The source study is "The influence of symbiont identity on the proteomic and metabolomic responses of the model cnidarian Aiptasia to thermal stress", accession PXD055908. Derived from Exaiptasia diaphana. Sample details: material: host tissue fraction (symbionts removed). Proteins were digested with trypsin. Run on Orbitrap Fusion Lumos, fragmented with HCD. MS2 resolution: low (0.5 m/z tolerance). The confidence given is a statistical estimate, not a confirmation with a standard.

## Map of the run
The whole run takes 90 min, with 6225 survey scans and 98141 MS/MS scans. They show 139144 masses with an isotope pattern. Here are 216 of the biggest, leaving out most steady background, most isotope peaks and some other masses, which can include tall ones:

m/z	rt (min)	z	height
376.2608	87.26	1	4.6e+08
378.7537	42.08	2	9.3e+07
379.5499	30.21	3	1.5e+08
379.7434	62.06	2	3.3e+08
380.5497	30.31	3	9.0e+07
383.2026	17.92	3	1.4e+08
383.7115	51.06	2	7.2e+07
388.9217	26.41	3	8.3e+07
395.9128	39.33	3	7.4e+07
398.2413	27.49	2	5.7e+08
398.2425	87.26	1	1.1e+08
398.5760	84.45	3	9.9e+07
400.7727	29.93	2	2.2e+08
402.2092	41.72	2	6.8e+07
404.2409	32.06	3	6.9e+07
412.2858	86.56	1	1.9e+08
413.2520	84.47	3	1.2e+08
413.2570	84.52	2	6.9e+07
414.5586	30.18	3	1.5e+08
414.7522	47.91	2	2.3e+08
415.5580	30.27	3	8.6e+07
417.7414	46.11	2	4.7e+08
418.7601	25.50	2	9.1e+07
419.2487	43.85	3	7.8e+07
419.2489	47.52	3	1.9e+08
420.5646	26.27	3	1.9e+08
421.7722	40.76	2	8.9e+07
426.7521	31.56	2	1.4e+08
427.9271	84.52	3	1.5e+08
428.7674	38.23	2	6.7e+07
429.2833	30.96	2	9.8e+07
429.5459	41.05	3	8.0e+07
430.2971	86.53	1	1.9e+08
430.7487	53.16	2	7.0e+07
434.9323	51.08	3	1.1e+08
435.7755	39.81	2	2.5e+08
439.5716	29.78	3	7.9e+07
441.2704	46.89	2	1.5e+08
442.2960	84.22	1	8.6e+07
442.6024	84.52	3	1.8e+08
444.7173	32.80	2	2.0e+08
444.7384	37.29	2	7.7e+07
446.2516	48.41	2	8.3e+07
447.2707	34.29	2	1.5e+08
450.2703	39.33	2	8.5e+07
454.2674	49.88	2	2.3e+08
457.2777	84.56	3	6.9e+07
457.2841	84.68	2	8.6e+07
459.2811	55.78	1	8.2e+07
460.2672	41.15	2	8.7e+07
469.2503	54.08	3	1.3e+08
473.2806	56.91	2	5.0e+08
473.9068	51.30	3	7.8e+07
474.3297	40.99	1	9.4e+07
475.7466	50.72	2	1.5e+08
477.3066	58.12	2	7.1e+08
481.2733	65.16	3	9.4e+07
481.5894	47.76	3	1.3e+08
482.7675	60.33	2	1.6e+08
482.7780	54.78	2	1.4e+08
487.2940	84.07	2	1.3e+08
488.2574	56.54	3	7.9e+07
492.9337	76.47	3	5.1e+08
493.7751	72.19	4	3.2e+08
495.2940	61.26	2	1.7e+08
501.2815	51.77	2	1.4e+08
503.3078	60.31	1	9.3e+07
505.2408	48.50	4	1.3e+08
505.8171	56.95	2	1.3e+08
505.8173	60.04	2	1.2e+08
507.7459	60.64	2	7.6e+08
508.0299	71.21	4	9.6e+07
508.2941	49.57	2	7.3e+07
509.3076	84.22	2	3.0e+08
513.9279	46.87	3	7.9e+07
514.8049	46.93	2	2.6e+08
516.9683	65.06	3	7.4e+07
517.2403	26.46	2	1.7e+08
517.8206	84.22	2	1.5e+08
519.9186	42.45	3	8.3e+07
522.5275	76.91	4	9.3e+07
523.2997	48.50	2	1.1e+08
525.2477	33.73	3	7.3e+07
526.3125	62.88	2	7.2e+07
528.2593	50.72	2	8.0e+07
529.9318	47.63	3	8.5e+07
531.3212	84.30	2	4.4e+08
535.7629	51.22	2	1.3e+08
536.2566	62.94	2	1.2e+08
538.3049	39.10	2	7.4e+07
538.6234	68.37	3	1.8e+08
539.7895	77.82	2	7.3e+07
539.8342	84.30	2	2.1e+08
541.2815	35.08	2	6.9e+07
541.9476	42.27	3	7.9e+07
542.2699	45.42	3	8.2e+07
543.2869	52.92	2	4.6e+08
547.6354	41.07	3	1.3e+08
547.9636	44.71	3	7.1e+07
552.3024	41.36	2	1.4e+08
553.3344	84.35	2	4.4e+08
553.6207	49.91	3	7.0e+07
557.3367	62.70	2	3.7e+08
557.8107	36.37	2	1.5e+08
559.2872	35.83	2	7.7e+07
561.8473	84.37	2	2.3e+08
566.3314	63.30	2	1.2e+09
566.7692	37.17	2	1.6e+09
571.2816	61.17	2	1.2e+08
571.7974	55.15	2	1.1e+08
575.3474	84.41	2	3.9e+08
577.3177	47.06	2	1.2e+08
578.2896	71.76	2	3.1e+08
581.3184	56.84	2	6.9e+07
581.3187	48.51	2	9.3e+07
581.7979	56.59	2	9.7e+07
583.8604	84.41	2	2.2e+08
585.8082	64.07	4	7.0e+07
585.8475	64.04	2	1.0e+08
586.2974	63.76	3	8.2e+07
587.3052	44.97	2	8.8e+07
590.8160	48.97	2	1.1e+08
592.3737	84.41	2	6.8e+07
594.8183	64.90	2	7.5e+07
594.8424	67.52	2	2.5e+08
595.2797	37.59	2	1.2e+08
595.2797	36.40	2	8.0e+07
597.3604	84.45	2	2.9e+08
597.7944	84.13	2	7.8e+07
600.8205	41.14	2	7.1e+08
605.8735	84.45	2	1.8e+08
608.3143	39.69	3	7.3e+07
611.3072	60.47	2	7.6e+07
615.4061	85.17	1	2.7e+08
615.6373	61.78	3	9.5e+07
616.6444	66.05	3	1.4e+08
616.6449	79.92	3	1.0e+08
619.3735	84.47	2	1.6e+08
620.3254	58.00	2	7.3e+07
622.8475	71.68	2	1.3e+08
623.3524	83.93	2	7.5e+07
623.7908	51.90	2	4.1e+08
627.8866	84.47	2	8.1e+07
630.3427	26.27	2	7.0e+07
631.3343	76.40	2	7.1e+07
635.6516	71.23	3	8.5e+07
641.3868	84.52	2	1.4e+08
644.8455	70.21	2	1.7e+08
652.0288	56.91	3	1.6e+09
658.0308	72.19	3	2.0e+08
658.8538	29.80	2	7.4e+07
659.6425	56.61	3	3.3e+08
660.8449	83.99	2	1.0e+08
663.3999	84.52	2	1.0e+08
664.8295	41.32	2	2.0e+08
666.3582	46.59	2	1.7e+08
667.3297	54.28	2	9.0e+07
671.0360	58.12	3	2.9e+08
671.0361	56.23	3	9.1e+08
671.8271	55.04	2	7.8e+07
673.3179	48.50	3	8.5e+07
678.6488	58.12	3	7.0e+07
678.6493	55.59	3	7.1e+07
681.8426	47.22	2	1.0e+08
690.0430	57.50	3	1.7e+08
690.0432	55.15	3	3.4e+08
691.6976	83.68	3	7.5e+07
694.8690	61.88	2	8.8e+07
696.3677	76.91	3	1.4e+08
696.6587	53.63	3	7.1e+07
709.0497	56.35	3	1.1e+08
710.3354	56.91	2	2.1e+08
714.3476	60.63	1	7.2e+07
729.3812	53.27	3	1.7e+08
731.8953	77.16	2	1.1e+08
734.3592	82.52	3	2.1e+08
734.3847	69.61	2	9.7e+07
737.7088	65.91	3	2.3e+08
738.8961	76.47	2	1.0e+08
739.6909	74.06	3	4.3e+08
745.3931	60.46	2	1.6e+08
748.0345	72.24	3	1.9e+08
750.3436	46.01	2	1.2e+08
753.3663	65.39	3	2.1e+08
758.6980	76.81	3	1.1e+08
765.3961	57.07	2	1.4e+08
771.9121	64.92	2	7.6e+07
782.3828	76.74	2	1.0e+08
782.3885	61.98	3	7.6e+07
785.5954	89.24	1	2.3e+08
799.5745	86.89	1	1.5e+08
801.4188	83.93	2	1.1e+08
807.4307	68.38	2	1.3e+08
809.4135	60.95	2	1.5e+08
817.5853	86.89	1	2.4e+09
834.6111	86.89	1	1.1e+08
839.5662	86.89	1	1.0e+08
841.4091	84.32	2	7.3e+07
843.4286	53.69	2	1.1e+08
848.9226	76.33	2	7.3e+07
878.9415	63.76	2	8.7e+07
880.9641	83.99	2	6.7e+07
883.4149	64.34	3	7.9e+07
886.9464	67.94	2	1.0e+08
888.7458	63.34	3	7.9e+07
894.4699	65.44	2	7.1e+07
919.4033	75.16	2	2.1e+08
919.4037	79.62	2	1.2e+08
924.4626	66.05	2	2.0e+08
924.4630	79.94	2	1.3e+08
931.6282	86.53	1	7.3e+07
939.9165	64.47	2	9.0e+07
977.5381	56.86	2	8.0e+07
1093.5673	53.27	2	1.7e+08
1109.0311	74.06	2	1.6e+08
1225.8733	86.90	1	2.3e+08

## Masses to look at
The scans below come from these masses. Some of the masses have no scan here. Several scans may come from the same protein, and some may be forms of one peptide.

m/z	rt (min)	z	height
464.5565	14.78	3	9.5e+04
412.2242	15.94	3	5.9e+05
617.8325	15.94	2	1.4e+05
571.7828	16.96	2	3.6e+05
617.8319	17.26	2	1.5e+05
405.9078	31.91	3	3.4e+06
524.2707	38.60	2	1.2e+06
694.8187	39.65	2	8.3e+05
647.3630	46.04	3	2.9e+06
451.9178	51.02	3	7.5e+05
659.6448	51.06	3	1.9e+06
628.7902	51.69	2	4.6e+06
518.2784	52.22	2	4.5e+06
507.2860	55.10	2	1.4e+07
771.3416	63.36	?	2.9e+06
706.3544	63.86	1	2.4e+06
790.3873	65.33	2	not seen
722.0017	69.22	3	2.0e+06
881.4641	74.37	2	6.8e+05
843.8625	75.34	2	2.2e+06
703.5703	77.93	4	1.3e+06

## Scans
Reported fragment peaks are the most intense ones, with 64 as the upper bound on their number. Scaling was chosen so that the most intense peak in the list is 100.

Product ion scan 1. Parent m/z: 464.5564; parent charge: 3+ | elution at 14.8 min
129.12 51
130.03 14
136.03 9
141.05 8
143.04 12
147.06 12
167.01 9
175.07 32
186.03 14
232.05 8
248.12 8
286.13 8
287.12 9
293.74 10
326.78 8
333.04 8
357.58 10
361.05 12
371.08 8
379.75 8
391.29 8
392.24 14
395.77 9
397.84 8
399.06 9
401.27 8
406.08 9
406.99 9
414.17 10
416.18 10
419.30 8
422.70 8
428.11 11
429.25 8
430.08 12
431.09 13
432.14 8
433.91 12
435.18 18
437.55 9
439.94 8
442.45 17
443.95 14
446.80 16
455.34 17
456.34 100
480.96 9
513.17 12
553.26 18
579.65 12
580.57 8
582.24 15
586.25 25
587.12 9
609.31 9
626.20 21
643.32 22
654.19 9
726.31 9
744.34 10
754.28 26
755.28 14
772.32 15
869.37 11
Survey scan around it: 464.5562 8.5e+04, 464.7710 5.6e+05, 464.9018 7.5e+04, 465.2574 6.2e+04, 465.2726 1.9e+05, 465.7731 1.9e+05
Proposed peptide: TGQC[+57.0215]AC[+57.0215]KPGVTGR
Probability correct: 0.99
Interpreted peaks: 141.05 (b2-H2O) | 175.07 (y1) | 232.05 (y2) | 287.12 (b3) | 293.74 (y6^2+) | 333.04 (y3) | 357.58 (y7^2+) | 414.17 (y4-H2O) | 430.08 (b4-NH3) | 480.96 (b9^2+) | 553.26 (y10^2+) | 586.25 (y6) | 587.12 (y6 isotope) | 609.31 (b12^2+)

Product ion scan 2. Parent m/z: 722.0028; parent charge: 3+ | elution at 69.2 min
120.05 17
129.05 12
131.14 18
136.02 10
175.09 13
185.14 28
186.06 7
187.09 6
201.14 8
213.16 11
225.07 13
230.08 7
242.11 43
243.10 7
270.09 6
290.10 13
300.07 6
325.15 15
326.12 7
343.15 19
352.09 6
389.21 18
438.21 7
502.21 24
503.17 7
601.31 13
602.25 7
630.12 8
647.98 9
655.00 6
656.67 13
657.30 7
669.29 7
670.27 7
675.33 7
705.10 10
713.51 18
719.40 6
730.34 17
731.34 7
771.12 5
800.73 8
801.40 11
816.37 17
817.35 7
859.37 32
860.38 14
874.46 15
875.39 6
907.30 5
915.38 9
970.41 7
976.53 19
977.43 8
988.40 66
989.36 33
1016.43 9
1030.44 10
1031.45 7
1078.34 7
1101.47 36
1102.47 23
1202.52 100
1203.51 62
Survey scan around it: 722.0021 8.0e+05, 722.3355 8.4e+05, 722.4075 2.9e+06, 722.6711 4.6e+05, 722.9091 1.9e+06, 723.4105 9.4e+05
Proposed peptide: LVGFFYEDDYVGEKPDDR
Probability correct: 0.99
Interpreted peaks: 120.05 (imm F) | 136.02 (imm Y) | 175.09 (y1) | 185.14 (a2) | 213.16 (b2) | 242.11 (a3) | 270.09 (b3) | 290.10 (y2) | 389.21 (a4) | 502.21 (y4) | 503.17 (y4 isotope) | 630.12 (y5) | 655.00 (y11^2+) | 719.40 (y12^2+) | 800.73 (y13^2+) | 816.37 (y7) | 817.35 (y7 isotope) | 874.46 (y14^2+) | 915.38 (y8) | 976.53 (y16^2+) | 1078.34 (y9)

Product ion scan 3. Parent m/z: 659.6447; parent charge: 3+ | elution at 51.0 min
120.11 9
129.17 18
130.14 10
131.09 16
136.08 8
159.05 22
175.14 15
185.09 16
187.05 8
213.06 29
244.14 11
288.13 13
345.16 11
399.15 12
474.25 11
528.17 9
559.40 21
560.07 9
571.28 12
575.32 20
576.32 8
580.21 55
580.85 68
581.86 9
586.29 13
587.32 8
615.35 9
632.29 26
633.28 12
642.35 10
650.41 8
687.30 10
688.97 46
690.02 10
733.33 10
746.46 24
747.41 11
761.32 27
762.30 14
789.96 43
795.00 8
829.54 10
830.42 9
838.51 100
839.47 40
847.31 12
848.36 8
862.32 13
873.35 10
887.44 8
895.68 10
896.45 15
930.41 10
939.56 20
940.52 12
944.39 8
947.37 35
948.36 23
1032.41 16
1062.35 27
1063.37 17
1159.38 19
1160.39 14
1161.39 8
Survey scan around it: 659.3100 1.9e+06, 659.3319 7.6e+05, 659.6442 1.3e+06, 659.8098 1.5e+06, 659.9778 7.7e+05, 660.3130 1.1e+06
Proposed peptide: none found

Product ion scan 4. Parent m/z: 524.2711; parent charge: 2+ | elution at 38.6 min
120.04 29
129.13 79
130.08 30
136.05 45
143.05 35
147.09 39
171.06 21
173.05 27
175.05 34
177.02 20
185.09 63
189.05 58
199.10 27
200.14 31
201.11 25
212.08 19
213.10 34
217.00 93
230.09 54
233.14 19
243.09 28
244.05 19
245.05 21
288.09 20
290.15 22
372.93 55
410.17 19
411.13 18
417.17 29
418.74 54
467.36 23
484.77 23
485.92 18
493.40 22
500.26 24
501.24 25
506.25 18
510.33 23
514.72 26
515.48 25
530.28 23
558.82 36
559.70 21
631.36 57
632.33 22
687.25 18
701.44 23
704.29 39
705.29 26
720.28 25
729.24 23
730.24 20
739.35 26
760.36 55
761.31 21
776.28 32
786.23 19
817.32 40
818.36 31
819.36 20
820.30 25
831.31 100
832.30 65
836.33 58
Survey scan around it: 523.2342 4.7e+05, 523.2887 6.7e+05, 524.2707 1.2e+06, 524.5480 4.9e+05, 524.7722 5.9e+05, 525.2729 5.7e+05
Proposed peptide: SEAETILER
Probability correct: 0.99
Interpreted peaks: 175.05 (y1) | 189.05 (a2) | 199.10 (b2-H2O) | 217.00 (b2) | 288.09 (b3) | 417.17 (y3) | 530.28 (y4) | 631.36 (y5) | 632.33 (y5 isotope) | 760.36 (y6) | 761.31 (y6 isotope) | 831.31 (y7) | 832.30 (y7 isotope)

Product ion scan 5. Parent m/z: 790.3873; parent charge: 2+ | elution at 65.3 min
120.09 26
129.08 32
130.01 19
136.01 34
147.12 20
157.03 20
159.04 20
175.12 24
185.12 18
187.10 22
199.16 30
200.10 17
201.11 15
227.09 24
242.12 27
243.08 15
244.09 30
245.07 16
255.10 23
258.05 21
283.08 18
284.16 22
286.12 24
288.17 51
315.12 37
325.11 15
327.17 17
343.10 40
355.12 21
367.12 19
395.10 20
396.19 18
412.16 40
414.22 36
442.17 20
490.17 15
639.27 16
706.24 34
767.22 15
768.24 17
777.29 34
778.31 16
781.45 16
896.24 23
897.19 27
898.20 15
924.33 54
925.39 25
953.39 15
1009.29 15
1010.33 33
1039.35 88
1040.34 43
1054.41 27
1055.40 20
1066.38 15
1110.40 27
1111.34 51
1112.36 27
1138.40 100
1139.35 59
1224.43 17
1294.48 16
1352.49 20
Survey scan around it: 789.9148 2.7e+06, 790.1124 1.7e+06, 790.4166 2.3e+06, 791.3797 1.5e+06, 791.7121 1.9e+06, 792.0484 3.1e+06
Proposed peptide: VGEGVVDFASESDLR
Probability correct: 0.99
Interpreted peaks: 120.09 (imm F) | 129.08 (a2) | 157.03 (b2) | 175.12 (y1) | 258.05 (a3) | 286.12 (b3) | 288.17 (y2) | 315.12 (a4) | 325.11 (b4-H2O) | 343.10 (b4) | 442.17 (b5) | 490.17 (y4) | 706.24 (y6) | 777.29 (y7) | 778.31 (y7 isotope) | 781.45 (precursor-H2O^2+) | 924.33 (y8) | 925.39 (y8 isotope) | 1039.35 (y9) | 1040.34 (y9 isotope) | 1138.40 (y10) | 1139.35 (y10 isotope) | 1294.48 (y12)

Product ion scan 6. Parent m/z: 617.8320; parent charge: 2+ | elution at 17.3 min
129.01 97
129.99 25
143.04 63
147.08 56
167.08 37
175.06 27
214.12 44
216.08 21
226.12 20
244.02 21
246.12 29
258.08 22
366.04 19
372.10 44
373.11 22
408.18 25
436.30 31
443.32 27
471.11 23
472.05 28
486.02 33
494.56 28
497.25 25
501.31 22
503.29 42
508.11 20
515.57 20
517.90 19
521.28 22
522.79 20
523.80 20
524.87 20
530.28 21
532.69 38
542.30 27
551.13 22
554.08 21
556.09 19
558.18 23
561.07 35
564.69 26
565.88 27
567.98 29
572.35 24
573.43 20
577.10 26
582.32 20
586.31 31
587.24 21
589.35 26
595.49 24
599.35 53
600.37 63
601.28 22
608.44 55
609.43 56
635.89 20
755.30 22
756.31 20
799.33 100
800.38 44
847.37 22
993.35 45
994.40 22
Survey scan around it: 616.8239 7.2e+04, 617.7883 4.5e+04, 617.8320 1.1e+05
Proposed peptide: [+57.0215]-IAGHPLAQNEK
Probability correct: 0.60
Next best: IAGH[+57.0215]PLAQNEK [0.05]
Interpreted peaks for the first candidate: 129.01 (y1-H2O) | 143.04 (a1) | 147.08 (y1) | 214.12 (a2) | 408.18 (a4) | 436.30 (b4) | 497.25 (y9^2+) | 532.69 (y10^2+) | 589.35 (y5) | 608.44 (precursor-H2O^2+) | 799.33 (y7) | 800.38 (y7 isotope) | 993.35 (y9) | 994.40 (y9 isotope)

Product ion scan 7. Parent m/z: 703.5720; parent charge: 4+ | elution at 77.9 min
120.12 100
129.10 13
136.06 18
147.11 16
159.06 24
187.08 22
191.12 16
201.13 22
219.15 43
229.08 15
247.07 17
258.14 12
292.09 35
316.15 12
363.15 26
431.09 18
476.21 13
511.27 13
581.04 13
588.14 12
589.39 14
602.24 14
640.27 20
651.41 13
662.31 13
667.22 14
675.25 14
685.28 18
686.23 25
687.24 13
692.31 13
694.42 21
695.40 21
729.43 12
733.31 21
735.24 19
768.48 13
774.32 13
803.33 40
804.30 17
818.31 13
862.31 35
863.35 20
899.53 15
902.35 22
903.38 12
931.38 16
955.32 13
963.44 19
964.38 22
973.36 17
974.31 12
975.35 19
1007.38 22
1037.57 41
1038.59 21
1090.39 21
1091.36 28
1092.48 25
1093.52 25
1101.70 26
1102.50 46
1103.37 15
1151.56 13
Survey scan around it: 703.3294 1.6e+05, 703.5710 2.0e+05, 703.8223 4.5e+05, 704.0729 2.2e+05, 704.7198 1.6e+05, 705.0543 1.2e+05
Proposed peptide: SGFAFVEFEDEHDAQEAVYELNHK
Probability correct: 0.99
Interpreted peaks: 120.12 (imm F) | 136.06 (imm Y) | 147.11 (y1) | 292.09 (b3) | 363.15 (b4) | 511.27 (y4) | 640.27 (y5) | 651.41 (y11^2+) | 735.24 (y18^3+) | 803.33 (y6) | 804.30 (y6 isotope) | 899.53 (y15^2+) | 902.35 (y7) | 903.38 (y7 isotope) | 964.38 (y16^2+) | 973.36 (y8) | 974.31 (y8 isotope) | 1037.57 (y17^2+) | 1102.50 (y9) | 1103.37 (y9 isotope)

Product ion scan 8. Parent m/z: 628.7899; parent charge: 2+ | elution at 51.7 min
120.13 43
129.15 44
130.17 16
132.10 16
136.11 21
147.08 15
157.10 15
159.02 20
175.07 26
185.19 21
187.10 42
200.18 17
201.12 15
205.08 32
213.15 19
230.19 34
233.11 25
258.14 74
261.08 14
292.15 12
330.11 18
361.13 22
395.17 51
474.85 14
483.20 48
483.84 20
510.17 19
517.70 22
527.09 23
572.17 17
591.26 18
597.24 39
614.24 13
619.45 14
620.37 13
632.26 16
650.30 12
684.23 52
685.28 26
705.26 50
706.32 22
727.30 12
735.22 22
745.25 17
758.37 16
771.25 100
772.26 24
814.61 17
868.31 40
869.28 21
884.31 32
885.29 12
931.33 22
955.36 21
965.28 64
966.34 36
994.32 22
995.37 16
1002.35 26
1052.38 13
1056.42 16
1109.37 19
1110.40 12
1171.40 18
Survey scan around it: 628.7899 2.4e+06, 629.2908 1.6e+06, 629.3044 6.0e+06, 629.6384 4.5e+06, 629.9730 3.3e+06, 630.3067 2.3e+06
Proposed peptide: FGSPYNTEWR
Probability correct: 0.99
Interpreted peaks: 136.11 (imm Y) | 157.10 (y1-H2O) | 159.02 (imm W) | 175.07 (y1) | 187.10 (b2-H2O) | 205.08 (b2) | 292.15 (b3) | 361.13 (y2) | 483.20 (y7^2+) | 591.26 (y4) | 705.26 (y5) | 706.32 (y5 isotope) | 868.31 (y6) | 869.28 (y6 isotope) | 965.28 (y7) | 966.34 (y7 isotope) | 1052.38 (y8) | 1109.37 (y9) | 1110.40 (y9 isotope)

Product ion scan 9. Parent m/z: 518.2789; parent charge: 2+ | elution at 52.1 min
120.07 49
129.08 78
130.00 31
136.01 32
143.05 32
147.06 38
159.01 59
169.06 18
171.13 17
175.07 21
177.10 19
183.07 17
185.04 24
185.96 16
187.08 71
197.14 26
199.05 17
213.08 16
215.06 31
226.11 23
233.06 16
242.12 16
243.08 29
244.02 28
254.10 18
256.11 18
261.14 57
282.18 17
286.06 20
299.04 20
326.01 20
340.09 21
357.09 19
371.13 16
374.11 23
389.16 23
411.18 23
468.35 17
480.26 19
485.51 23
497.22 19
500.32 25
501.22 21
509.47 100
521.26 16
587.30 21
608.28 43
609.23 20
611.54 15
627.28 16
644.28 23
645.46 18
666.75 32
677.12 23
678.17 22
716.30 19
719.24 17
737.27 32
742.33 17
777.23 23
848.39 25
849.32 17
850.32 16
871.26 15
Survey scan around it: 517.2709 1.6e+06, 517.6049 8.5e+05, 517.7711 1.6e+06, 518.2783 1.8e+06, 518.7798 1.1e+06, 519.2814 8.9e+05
Proposed peptide: QGLESFINK
Probability correct: 0.99
Interpreted peaks: 120.07 (imm F) | 129.08 (y1-H2O) | 147.06 (y1) | 169.06 (b2-NH3) | 243.08 (y2-H2O) | 261.14 (y2) | 282.18 (b3-NH3) | 299.04 (b3) | 374.11 (y3) | 411.18 (b4-NH3) | 497.22 (b5-H2O) | 509.47 (precursor-H2O^2+) | 521.26 (y4) | 608.28 (y5) | 609.23 (y5 isotope) | 644.28 (b6-H2O) | 737.27 (y6)

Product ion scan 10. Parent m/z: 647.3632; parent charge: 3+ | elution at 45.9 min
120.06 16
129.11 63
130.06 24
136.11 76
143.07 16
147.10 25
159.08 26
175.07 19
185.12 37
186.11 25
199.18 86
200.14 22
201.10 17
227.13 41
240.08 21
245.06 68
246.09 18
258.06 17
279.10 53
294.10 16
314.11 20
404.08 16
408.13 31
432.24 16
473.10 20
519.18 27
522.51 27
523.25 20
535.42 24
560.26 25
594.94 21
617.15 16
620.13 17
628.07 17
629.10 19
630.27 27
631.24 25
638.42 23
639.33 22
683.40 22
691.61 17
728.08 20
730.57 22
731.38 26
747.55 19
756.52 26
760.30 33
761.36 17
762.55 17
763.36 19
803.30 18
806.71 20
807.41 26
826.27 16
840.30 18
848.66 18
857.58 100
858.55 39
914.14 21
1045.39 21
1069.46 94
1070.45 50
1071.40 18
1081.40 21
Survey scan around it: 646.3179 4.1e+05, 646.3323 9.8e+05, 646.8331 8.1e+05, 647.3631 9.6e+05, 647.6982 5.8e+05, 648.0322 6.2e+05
Proposed peptide: LLTTEQGKPLVEAQGEVK
Probability correct: 0.99
Interpreted peaks: 129.11 (y1-H2O) | 147.10 (y1) | 199.18 (a2) | 227.13 (b2) | 246.09 (y2) | 432.24 (y4) | 535.42 (y10^2+) | 560.26 (y5) | 628.07 (y12^2+) | 631.24 (y6) | 756.52 (y14^2+) | 760.30 (y7) | 761.36 (y7 isotope) | 807.41 (y15^2+) | 857.58 (y16^2+) | 914.14 (y17^2+) | 1069.46 (y10) | 1070.45 (y10 isotope)

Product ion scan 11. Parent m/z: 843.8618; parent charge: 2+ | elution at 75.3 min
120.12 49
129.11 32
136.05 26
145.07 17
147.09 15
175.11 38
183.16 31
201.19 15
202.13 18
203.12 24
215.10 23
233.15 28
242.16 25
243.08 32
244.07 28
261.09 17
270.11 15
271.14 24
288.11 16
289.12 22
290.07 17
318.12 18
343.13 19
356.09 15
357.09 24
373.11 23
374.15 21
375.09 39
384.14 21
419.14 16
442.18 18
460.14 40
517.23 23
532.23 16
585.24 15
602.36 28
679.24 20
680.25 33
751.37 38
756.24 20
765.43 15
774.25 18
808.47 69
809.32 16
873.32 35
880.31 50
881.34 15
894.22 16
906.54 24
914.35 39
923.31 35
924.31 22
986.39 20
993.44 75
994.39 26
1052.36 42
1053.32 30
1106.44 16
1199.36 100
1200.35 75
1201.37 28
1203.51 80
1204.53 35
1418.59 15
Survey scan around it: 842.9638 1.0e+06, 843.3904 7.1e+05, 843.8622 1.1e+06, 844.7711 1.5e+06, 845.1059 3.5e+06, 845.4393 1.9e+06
Proposed peptide: SDDGIFEDEFIEDR
Probability correct: 0.99
Interpreted peaks: 120.12 (imm F) | 175.11 (y1) | 203.12 (b2) | 290.07 (y2 or a3) | 318.12 (b3) | 357.09 (b4-H2O) | 375.09 (b4) | 419.14 (y3) | 460.14 (a5) | 532.23 (y4) | 679.24 (y5) | 808.47 (y6) | 809.32 (y6 isotope) | 923.31 (y7) | 924.31 (y7 isotope) | 1052.36 (y8) | 1053.32 (y8 isotope) | 1199.36 (y9) | 1200.35 (y9 isotope)

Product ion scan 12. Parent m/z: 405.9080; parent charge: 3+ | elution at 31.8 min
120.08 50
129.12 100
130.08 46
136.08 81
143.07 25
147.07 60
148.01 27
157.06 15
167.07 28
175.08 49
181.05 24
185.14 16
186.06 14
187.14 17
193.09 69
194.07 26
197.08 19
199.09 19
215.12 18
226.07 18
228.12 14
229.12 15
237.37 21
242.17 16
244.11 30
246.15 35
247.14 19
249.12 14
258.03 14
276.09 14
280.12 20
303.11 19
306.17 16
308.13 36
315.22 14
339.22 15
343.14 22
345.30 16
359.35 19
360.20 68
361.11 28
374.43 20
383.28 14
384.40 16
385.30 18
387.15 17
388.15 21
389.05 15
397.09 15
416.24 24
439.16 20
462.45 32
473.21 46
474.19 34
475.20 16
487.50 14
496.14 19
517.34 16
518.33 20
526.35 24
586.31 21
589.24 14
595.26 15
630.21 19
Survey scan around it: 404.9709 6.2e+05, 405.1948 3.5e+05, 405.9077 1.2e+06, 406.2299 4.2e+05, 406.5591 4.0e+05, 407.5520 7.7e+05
Proposed peptide: KLDGSELLGKR
Probability correct: 0.98
Interpreted peaks: 175.08 (y1) | 242.17 (b2) | 303.11 (y2) | 360.20 (y3) | 473.21 (y4) | 586.31 (y5) | 630.21 (b6)

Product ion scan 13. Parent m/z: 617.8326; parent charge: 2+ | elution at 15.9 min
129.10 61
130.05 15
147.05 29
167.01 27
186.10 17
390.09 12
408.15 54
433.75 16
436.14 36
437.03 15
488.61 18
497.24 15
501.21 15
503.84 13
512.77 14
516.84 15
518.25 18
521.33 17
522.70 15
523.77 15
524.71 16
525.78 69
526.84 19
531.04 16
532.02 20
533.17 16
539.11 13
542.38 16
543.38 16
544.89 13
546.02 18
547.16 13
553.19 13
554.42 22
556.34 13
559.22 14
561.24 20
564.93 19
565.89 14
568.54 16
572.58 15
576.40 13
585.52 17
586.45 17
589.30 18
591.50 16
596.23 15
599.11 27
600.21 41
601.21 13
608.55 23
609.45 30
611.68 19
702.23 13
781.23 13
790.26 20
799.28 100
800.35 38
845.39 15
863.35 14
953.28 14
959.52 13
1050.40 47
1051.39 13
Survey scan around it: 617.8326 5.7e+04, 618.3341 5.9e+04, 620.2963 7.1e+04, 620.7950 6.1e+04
Proposed peptide: IAGH[+57.0215]PLAQNEK
Probability correct: 0.90
Interpreted peaks: 129.10 (y1-H2O) | 147.05 (y1) | 167.01 (b2-H2O) | 390.09 (y3) | 408.15 (a4) | 436.14 (b4) | 497.24 (y8^2+) | 501.21 (y4-NH3) | 518.25 (y4) | 525.78 (y9^2+) | 561.24 (y10^2+) | 589.30 (y5) | 702.23 (y6) | 799.28 (y7) | 800.35 (y7 isotope) | 845.39 (b8) | 959.52 (b9) | 1050.40 (y9) | 1051.39 (y9 isotope)

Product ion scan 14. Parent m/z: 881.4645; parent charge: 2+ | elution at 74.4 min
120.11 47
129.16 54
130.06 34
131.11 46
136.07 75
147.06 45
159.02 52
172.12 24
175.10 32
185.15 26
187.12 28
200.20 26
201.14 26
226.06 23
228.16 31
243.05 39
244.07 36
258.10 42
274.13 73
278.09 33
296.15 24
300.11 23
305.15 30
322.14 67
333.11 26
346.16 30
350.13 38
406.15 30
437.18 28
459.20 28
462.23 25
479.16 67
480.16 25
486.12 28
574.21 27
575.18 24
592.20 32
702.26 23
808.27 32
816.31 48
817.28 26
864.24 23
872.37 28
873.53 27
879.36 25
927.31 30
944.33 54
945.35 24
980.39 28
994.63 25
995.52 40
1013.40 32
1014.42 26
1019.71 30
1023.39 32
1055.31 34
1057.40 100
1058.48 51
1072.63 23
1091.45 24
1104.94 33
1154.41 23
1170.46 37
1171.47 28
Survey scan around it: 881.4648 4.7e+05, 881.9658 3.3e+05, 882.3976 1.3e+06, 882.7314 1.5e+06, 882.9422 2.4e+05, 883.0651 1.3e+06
Proposed peptide: WYELILQNQDQLAK
Probability correct: 0.99
Interpreted peaks: 136.07 (imm Y) | 147.06 (y1) | 200.20 (y2-H2O) | 201.14 (y2-NH3) | 322.14 (a2) | 350.13 (b2) | 459.20 (y4) | 479.16 (b3) | 480.16 (b3 isotope) | 574.21 (y5 or b4-H2O) | 592.20 (b4) | 702.26 (y6) | 816.31 (y7) | 817.28 (y7 isotope) | 872.37 (precursor-H2O^2+) | 927.31 (y8-NH3) | 944.33 (y8) | 945.35 (y8 isotope) | 1057.40 (y9) | 1058.48 (y9 isotope) | 1170.46 (y10)

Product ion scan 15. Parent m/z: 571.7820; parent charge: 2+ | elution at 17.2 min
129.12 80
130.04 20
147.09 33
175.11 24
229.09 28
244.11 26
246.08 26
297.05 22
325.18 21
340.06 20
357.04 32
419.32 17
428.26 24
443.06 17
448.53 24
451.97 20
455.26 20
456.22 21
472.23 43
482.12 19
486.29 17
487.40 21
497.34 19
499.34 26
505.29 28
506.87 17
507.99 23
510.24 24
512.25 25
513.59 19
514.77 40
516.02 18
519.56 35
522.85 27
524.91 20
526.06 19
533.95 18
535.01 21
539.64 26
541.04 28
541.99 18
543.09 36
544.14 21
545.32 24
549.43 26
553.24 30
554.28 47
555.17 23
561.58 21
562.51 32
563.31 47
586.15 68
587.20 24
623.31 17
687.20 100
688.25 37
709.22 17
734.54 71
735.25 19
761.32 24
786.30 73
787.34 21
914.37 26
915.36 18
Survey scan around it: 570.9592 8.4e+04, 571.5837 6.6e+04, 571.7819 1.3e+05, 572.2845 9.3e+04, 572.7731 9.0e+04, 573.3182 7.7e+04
Proposed peptide: NNQVTPNEAR
Probability correct: 0.99
Interpreted peaks: 175.11 (y1) | 229.09 (b2) | 246.08 (y2) | 340.06 (b3-NH3) | 357.04 (b3) | 456.22 (b4) | 514.77 (y9^2+) | 562.51 (precursor-H2O^2+) | 586.15 (y5) | 587.20 (y5 isotope) | 687.20 (y6) | 688.25 (y6 isotope) | 786.30 (y7) | 787.34 (y7 isotope) | 914.37 (y8) | 915.36 (y8 isotope)

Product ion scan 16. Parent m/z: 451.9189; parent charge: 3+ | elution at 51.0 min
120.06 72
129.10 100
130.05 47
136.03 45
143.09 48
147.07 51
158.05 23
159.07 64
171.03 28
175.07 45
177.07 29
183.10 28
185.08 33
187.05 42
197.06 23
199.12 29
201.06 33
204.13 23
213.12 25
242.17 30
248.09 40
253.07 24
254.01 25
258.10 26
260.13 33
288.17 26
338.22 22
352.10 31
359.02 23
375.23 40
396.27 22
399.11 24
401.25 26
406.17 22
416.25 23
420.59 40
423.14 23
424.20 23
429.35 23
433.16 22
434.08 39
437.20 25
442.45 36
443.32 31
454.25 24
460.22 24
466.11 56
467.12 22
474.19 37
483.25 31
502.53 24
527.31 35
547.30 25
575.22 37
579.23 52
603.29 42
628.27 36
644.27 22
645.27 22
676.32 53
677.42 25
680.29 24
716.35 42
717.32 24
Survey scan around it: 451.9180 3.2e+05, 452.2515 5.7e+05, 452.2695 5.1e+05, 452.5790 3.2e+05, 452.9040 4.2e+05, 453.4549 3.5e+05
Proposed peptide: DHVNIVTDTVLK
Probability correct: 0.99
Interpreted peaks: 147.07 (y1) | 242.17 (y2-H2O) | 253.07 (b2) | 260.13 (y2) | 288.17 (y5^2+) | 352.10 (b3) | 460.22 (y4) | 466.11 (b4) | 467.12 (b4 isotope) | 575.22 (y5) | 579.23 (b5) | 676.32 (y6) | 677.42 (y6 isotope)

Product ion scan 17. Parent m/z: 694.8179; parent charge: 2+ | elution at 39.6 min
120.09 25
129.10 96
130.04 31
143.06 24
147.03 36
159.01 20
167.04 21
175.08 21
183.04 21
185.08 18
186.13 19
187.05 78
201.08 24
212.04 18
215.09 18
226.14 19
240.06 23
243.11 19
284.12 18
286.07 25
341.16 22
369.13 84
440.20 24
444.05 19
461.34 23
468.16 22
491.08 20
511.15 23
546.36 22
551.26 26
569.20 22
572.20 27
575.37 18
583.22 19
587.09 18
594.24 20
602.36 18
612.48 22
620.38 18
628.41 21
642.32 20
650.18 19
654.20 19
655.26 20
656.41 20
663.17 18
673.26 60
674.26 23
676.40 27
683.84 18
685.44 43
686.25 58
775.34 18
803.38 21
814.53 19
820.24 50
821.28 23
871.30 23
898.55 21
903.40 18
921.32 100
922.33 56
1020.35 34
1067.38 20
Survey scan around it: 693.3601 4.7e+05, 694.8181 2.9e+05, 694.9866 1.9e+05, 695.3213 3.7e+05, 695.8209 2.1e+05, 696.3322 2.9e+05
Proposed peptide: [-17.0265]-QAGEVTFTQC[+57.0215]HK
Probability correct: 0.99
Interpreted peaks: 120.09 (imm F) | 129.10 (y1-H2O) | 147.03 (y1) | 183.04 (b2) | 212.04 (a3) | 240.06 (b3) | 284.12 (y2) | 341.16 (a4) | 369.13 (b4) | 440.20 (a5) | 444.05 (y3) | 461.34 (y7^2+) | 468.16 (b5) | 551.26 (b6-H2O) | 569.20 (b6) | 572.20 (y4) | 575.37 (y9^2+) | 655.26 (y5-H2O) | 673.26 (y5) | 674.26 (y5 isotope) | 685.44 (precursor-H2O^2+) | 820.24 (y6) | 821.28 (y6 isotope) | 903.40 (y7-H2O) | 921.32 (y7) | 922.33 (y7 isotope) | 1020.35 (y8)

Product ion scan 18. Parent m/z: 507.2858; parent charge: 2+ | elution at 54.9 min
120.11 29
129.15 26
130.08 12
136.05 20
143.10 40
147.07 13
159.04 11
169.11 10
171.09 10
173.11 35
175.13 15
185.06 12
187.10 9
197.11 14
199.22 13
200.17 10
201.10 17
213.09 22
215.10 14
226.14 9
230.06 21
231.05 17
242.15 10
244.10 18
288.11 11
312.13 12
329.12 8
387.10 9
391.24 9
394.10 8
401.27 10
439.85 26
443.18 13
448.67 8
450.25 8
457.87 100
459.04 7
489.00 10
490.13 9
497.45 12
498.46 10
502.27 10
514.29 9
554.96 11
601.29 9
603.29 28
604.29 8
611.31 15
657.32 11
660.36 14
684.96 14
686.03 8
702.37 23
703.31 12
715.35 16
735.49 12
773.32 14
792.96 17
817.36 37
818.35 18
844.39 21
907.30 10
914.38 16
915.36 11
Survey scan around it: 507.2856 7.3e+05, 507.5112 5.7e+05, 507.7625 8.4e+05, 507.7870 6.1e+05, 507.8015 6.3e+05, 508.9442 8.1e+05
Proposed peptide: VPDVTDVIR
Probability correct: 0.99
Interpreted peaks: 169.11 (a2) | 175.13 (y1) | 197.11 (b2) | 288.11 (y2) | 312.13 (b3) | 387.10 (y3) | 394.10 (b4-NH3) | 448.67 (y8-H2O^2+) | 457.87 (y8^2+) | 502.27 (y4) | 603.29 (y5) | 604.29 (y5 isotope) | 702.37 (y6) | 703.31 (y6 isotope) | 817.36 (y7) | 818.35 (y7 isotope) | 914.38 (y8) | 915.36 (y8 isotope)

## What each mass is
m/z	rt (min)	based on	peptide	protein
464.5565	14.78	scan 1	TGQC[+57.0215]AC[+57.0215]KPGVTGR	Laminin subunit gamma-1-like (A0A913Y7Z6)
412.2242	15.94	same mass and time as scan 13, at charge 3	IAGH[+57.0215]PLAQNEK	Sorting nexin-3 (A0A913XVQ6)
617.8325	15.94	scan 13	IAGH[+57.0215]PLAQNEK	Sorting nexin-3 (A0A913XVQ6)
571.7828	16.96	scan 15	NNQVTPNEAR	Uncharacterized protein (A0A913WSK1)
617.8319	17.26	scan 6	[+57.0215]-IAGHPLAQNEK (uncertain)	Sorting nexin-3 (A0A913XVQ6), if the peptide is right
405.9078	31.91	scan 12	KLDGSELLGKR	RRM domain-containing protein (A0A913WTZ4)
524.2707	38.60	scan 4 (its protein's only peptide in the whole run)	SEAETILER	Tubby C-terminal domain-containing protein (A0A913XV31) (rests on one peptide)
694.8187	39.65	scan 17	[-17.0265]-QAGEVTFTQC[+57.0215]HK	RRM domain-containing protein (A0A913WTZ4)
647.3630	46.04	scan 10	LLTTEQGKPLVEAQGEVK	Succinate-semialdehyde dehydrogenase (A0A913YNU7)
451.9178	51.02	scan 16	DHVNIVTDTVLK	Succinate-semialdehyde dehydrogenase (A0A913YNU7)
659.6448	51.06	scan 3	unlabelled	-
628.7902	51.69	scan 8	FGSPYNTEWR	RRM domain-containing protein (A0A913WTZ4)
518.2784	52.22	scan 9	QGLESFINK	Sorting nexin-3 (A0A913XVQ6)
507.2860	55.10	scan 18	VPDVTDVIR	Uncharacterized protein (A0A913WSK1)
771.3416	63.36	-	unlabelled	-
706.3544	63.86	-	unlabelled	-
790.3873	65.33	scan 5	VGEGVVDFASESDLR	RRM domain-containing protein (A0A913WTZ4)
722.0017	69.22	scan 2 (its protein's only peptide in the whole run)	LVGFFYEDDYVGEKPDDR	Uncharacterized protein (A0A913YK66) (rests on one peptide)
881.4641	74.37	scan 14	WYELILQNQDQLAK	Succinate-semialdehyde dehydrogenase (A0A913YNU7)
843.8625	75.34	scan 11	SDDGIFEDEFIEDR	Sorting nexin-3 (A0A913XVQ6)
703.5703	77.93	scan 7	SGFAFVEFEDEHDAQEAVYELNHK	RRM domain-containing protein (A0A913WTZ4)

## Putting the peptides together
- Scans 5, 7, 8, 12 and 17: 5 peptides of RRM domain-containing protein (A0A913WTZ4). These scans cover residues 40-63, 104-113, 134-145, 148-162 and 167-177 of its 239 residues.
- Scans 9, 11 and 13: 3 peptides of Sorting nexin-3 (A0A913XVQ6). These scans cover residues 109-122 and 124-143 of its 166 residues. Scan 6 may belong here too.
- Scans 10, 14 and 16: 3 peptides of Succinate-semialdehyde dehydrogenase (A0A913YNU7). These scans cover residues 87-118 and 222-233 of its 497 residues.
- Scans 15 and 18: 2 peptides of Uncharacterized protein (A0A913WSK1). These scans cover residues 34-42 and 65-74 of its 129 residues.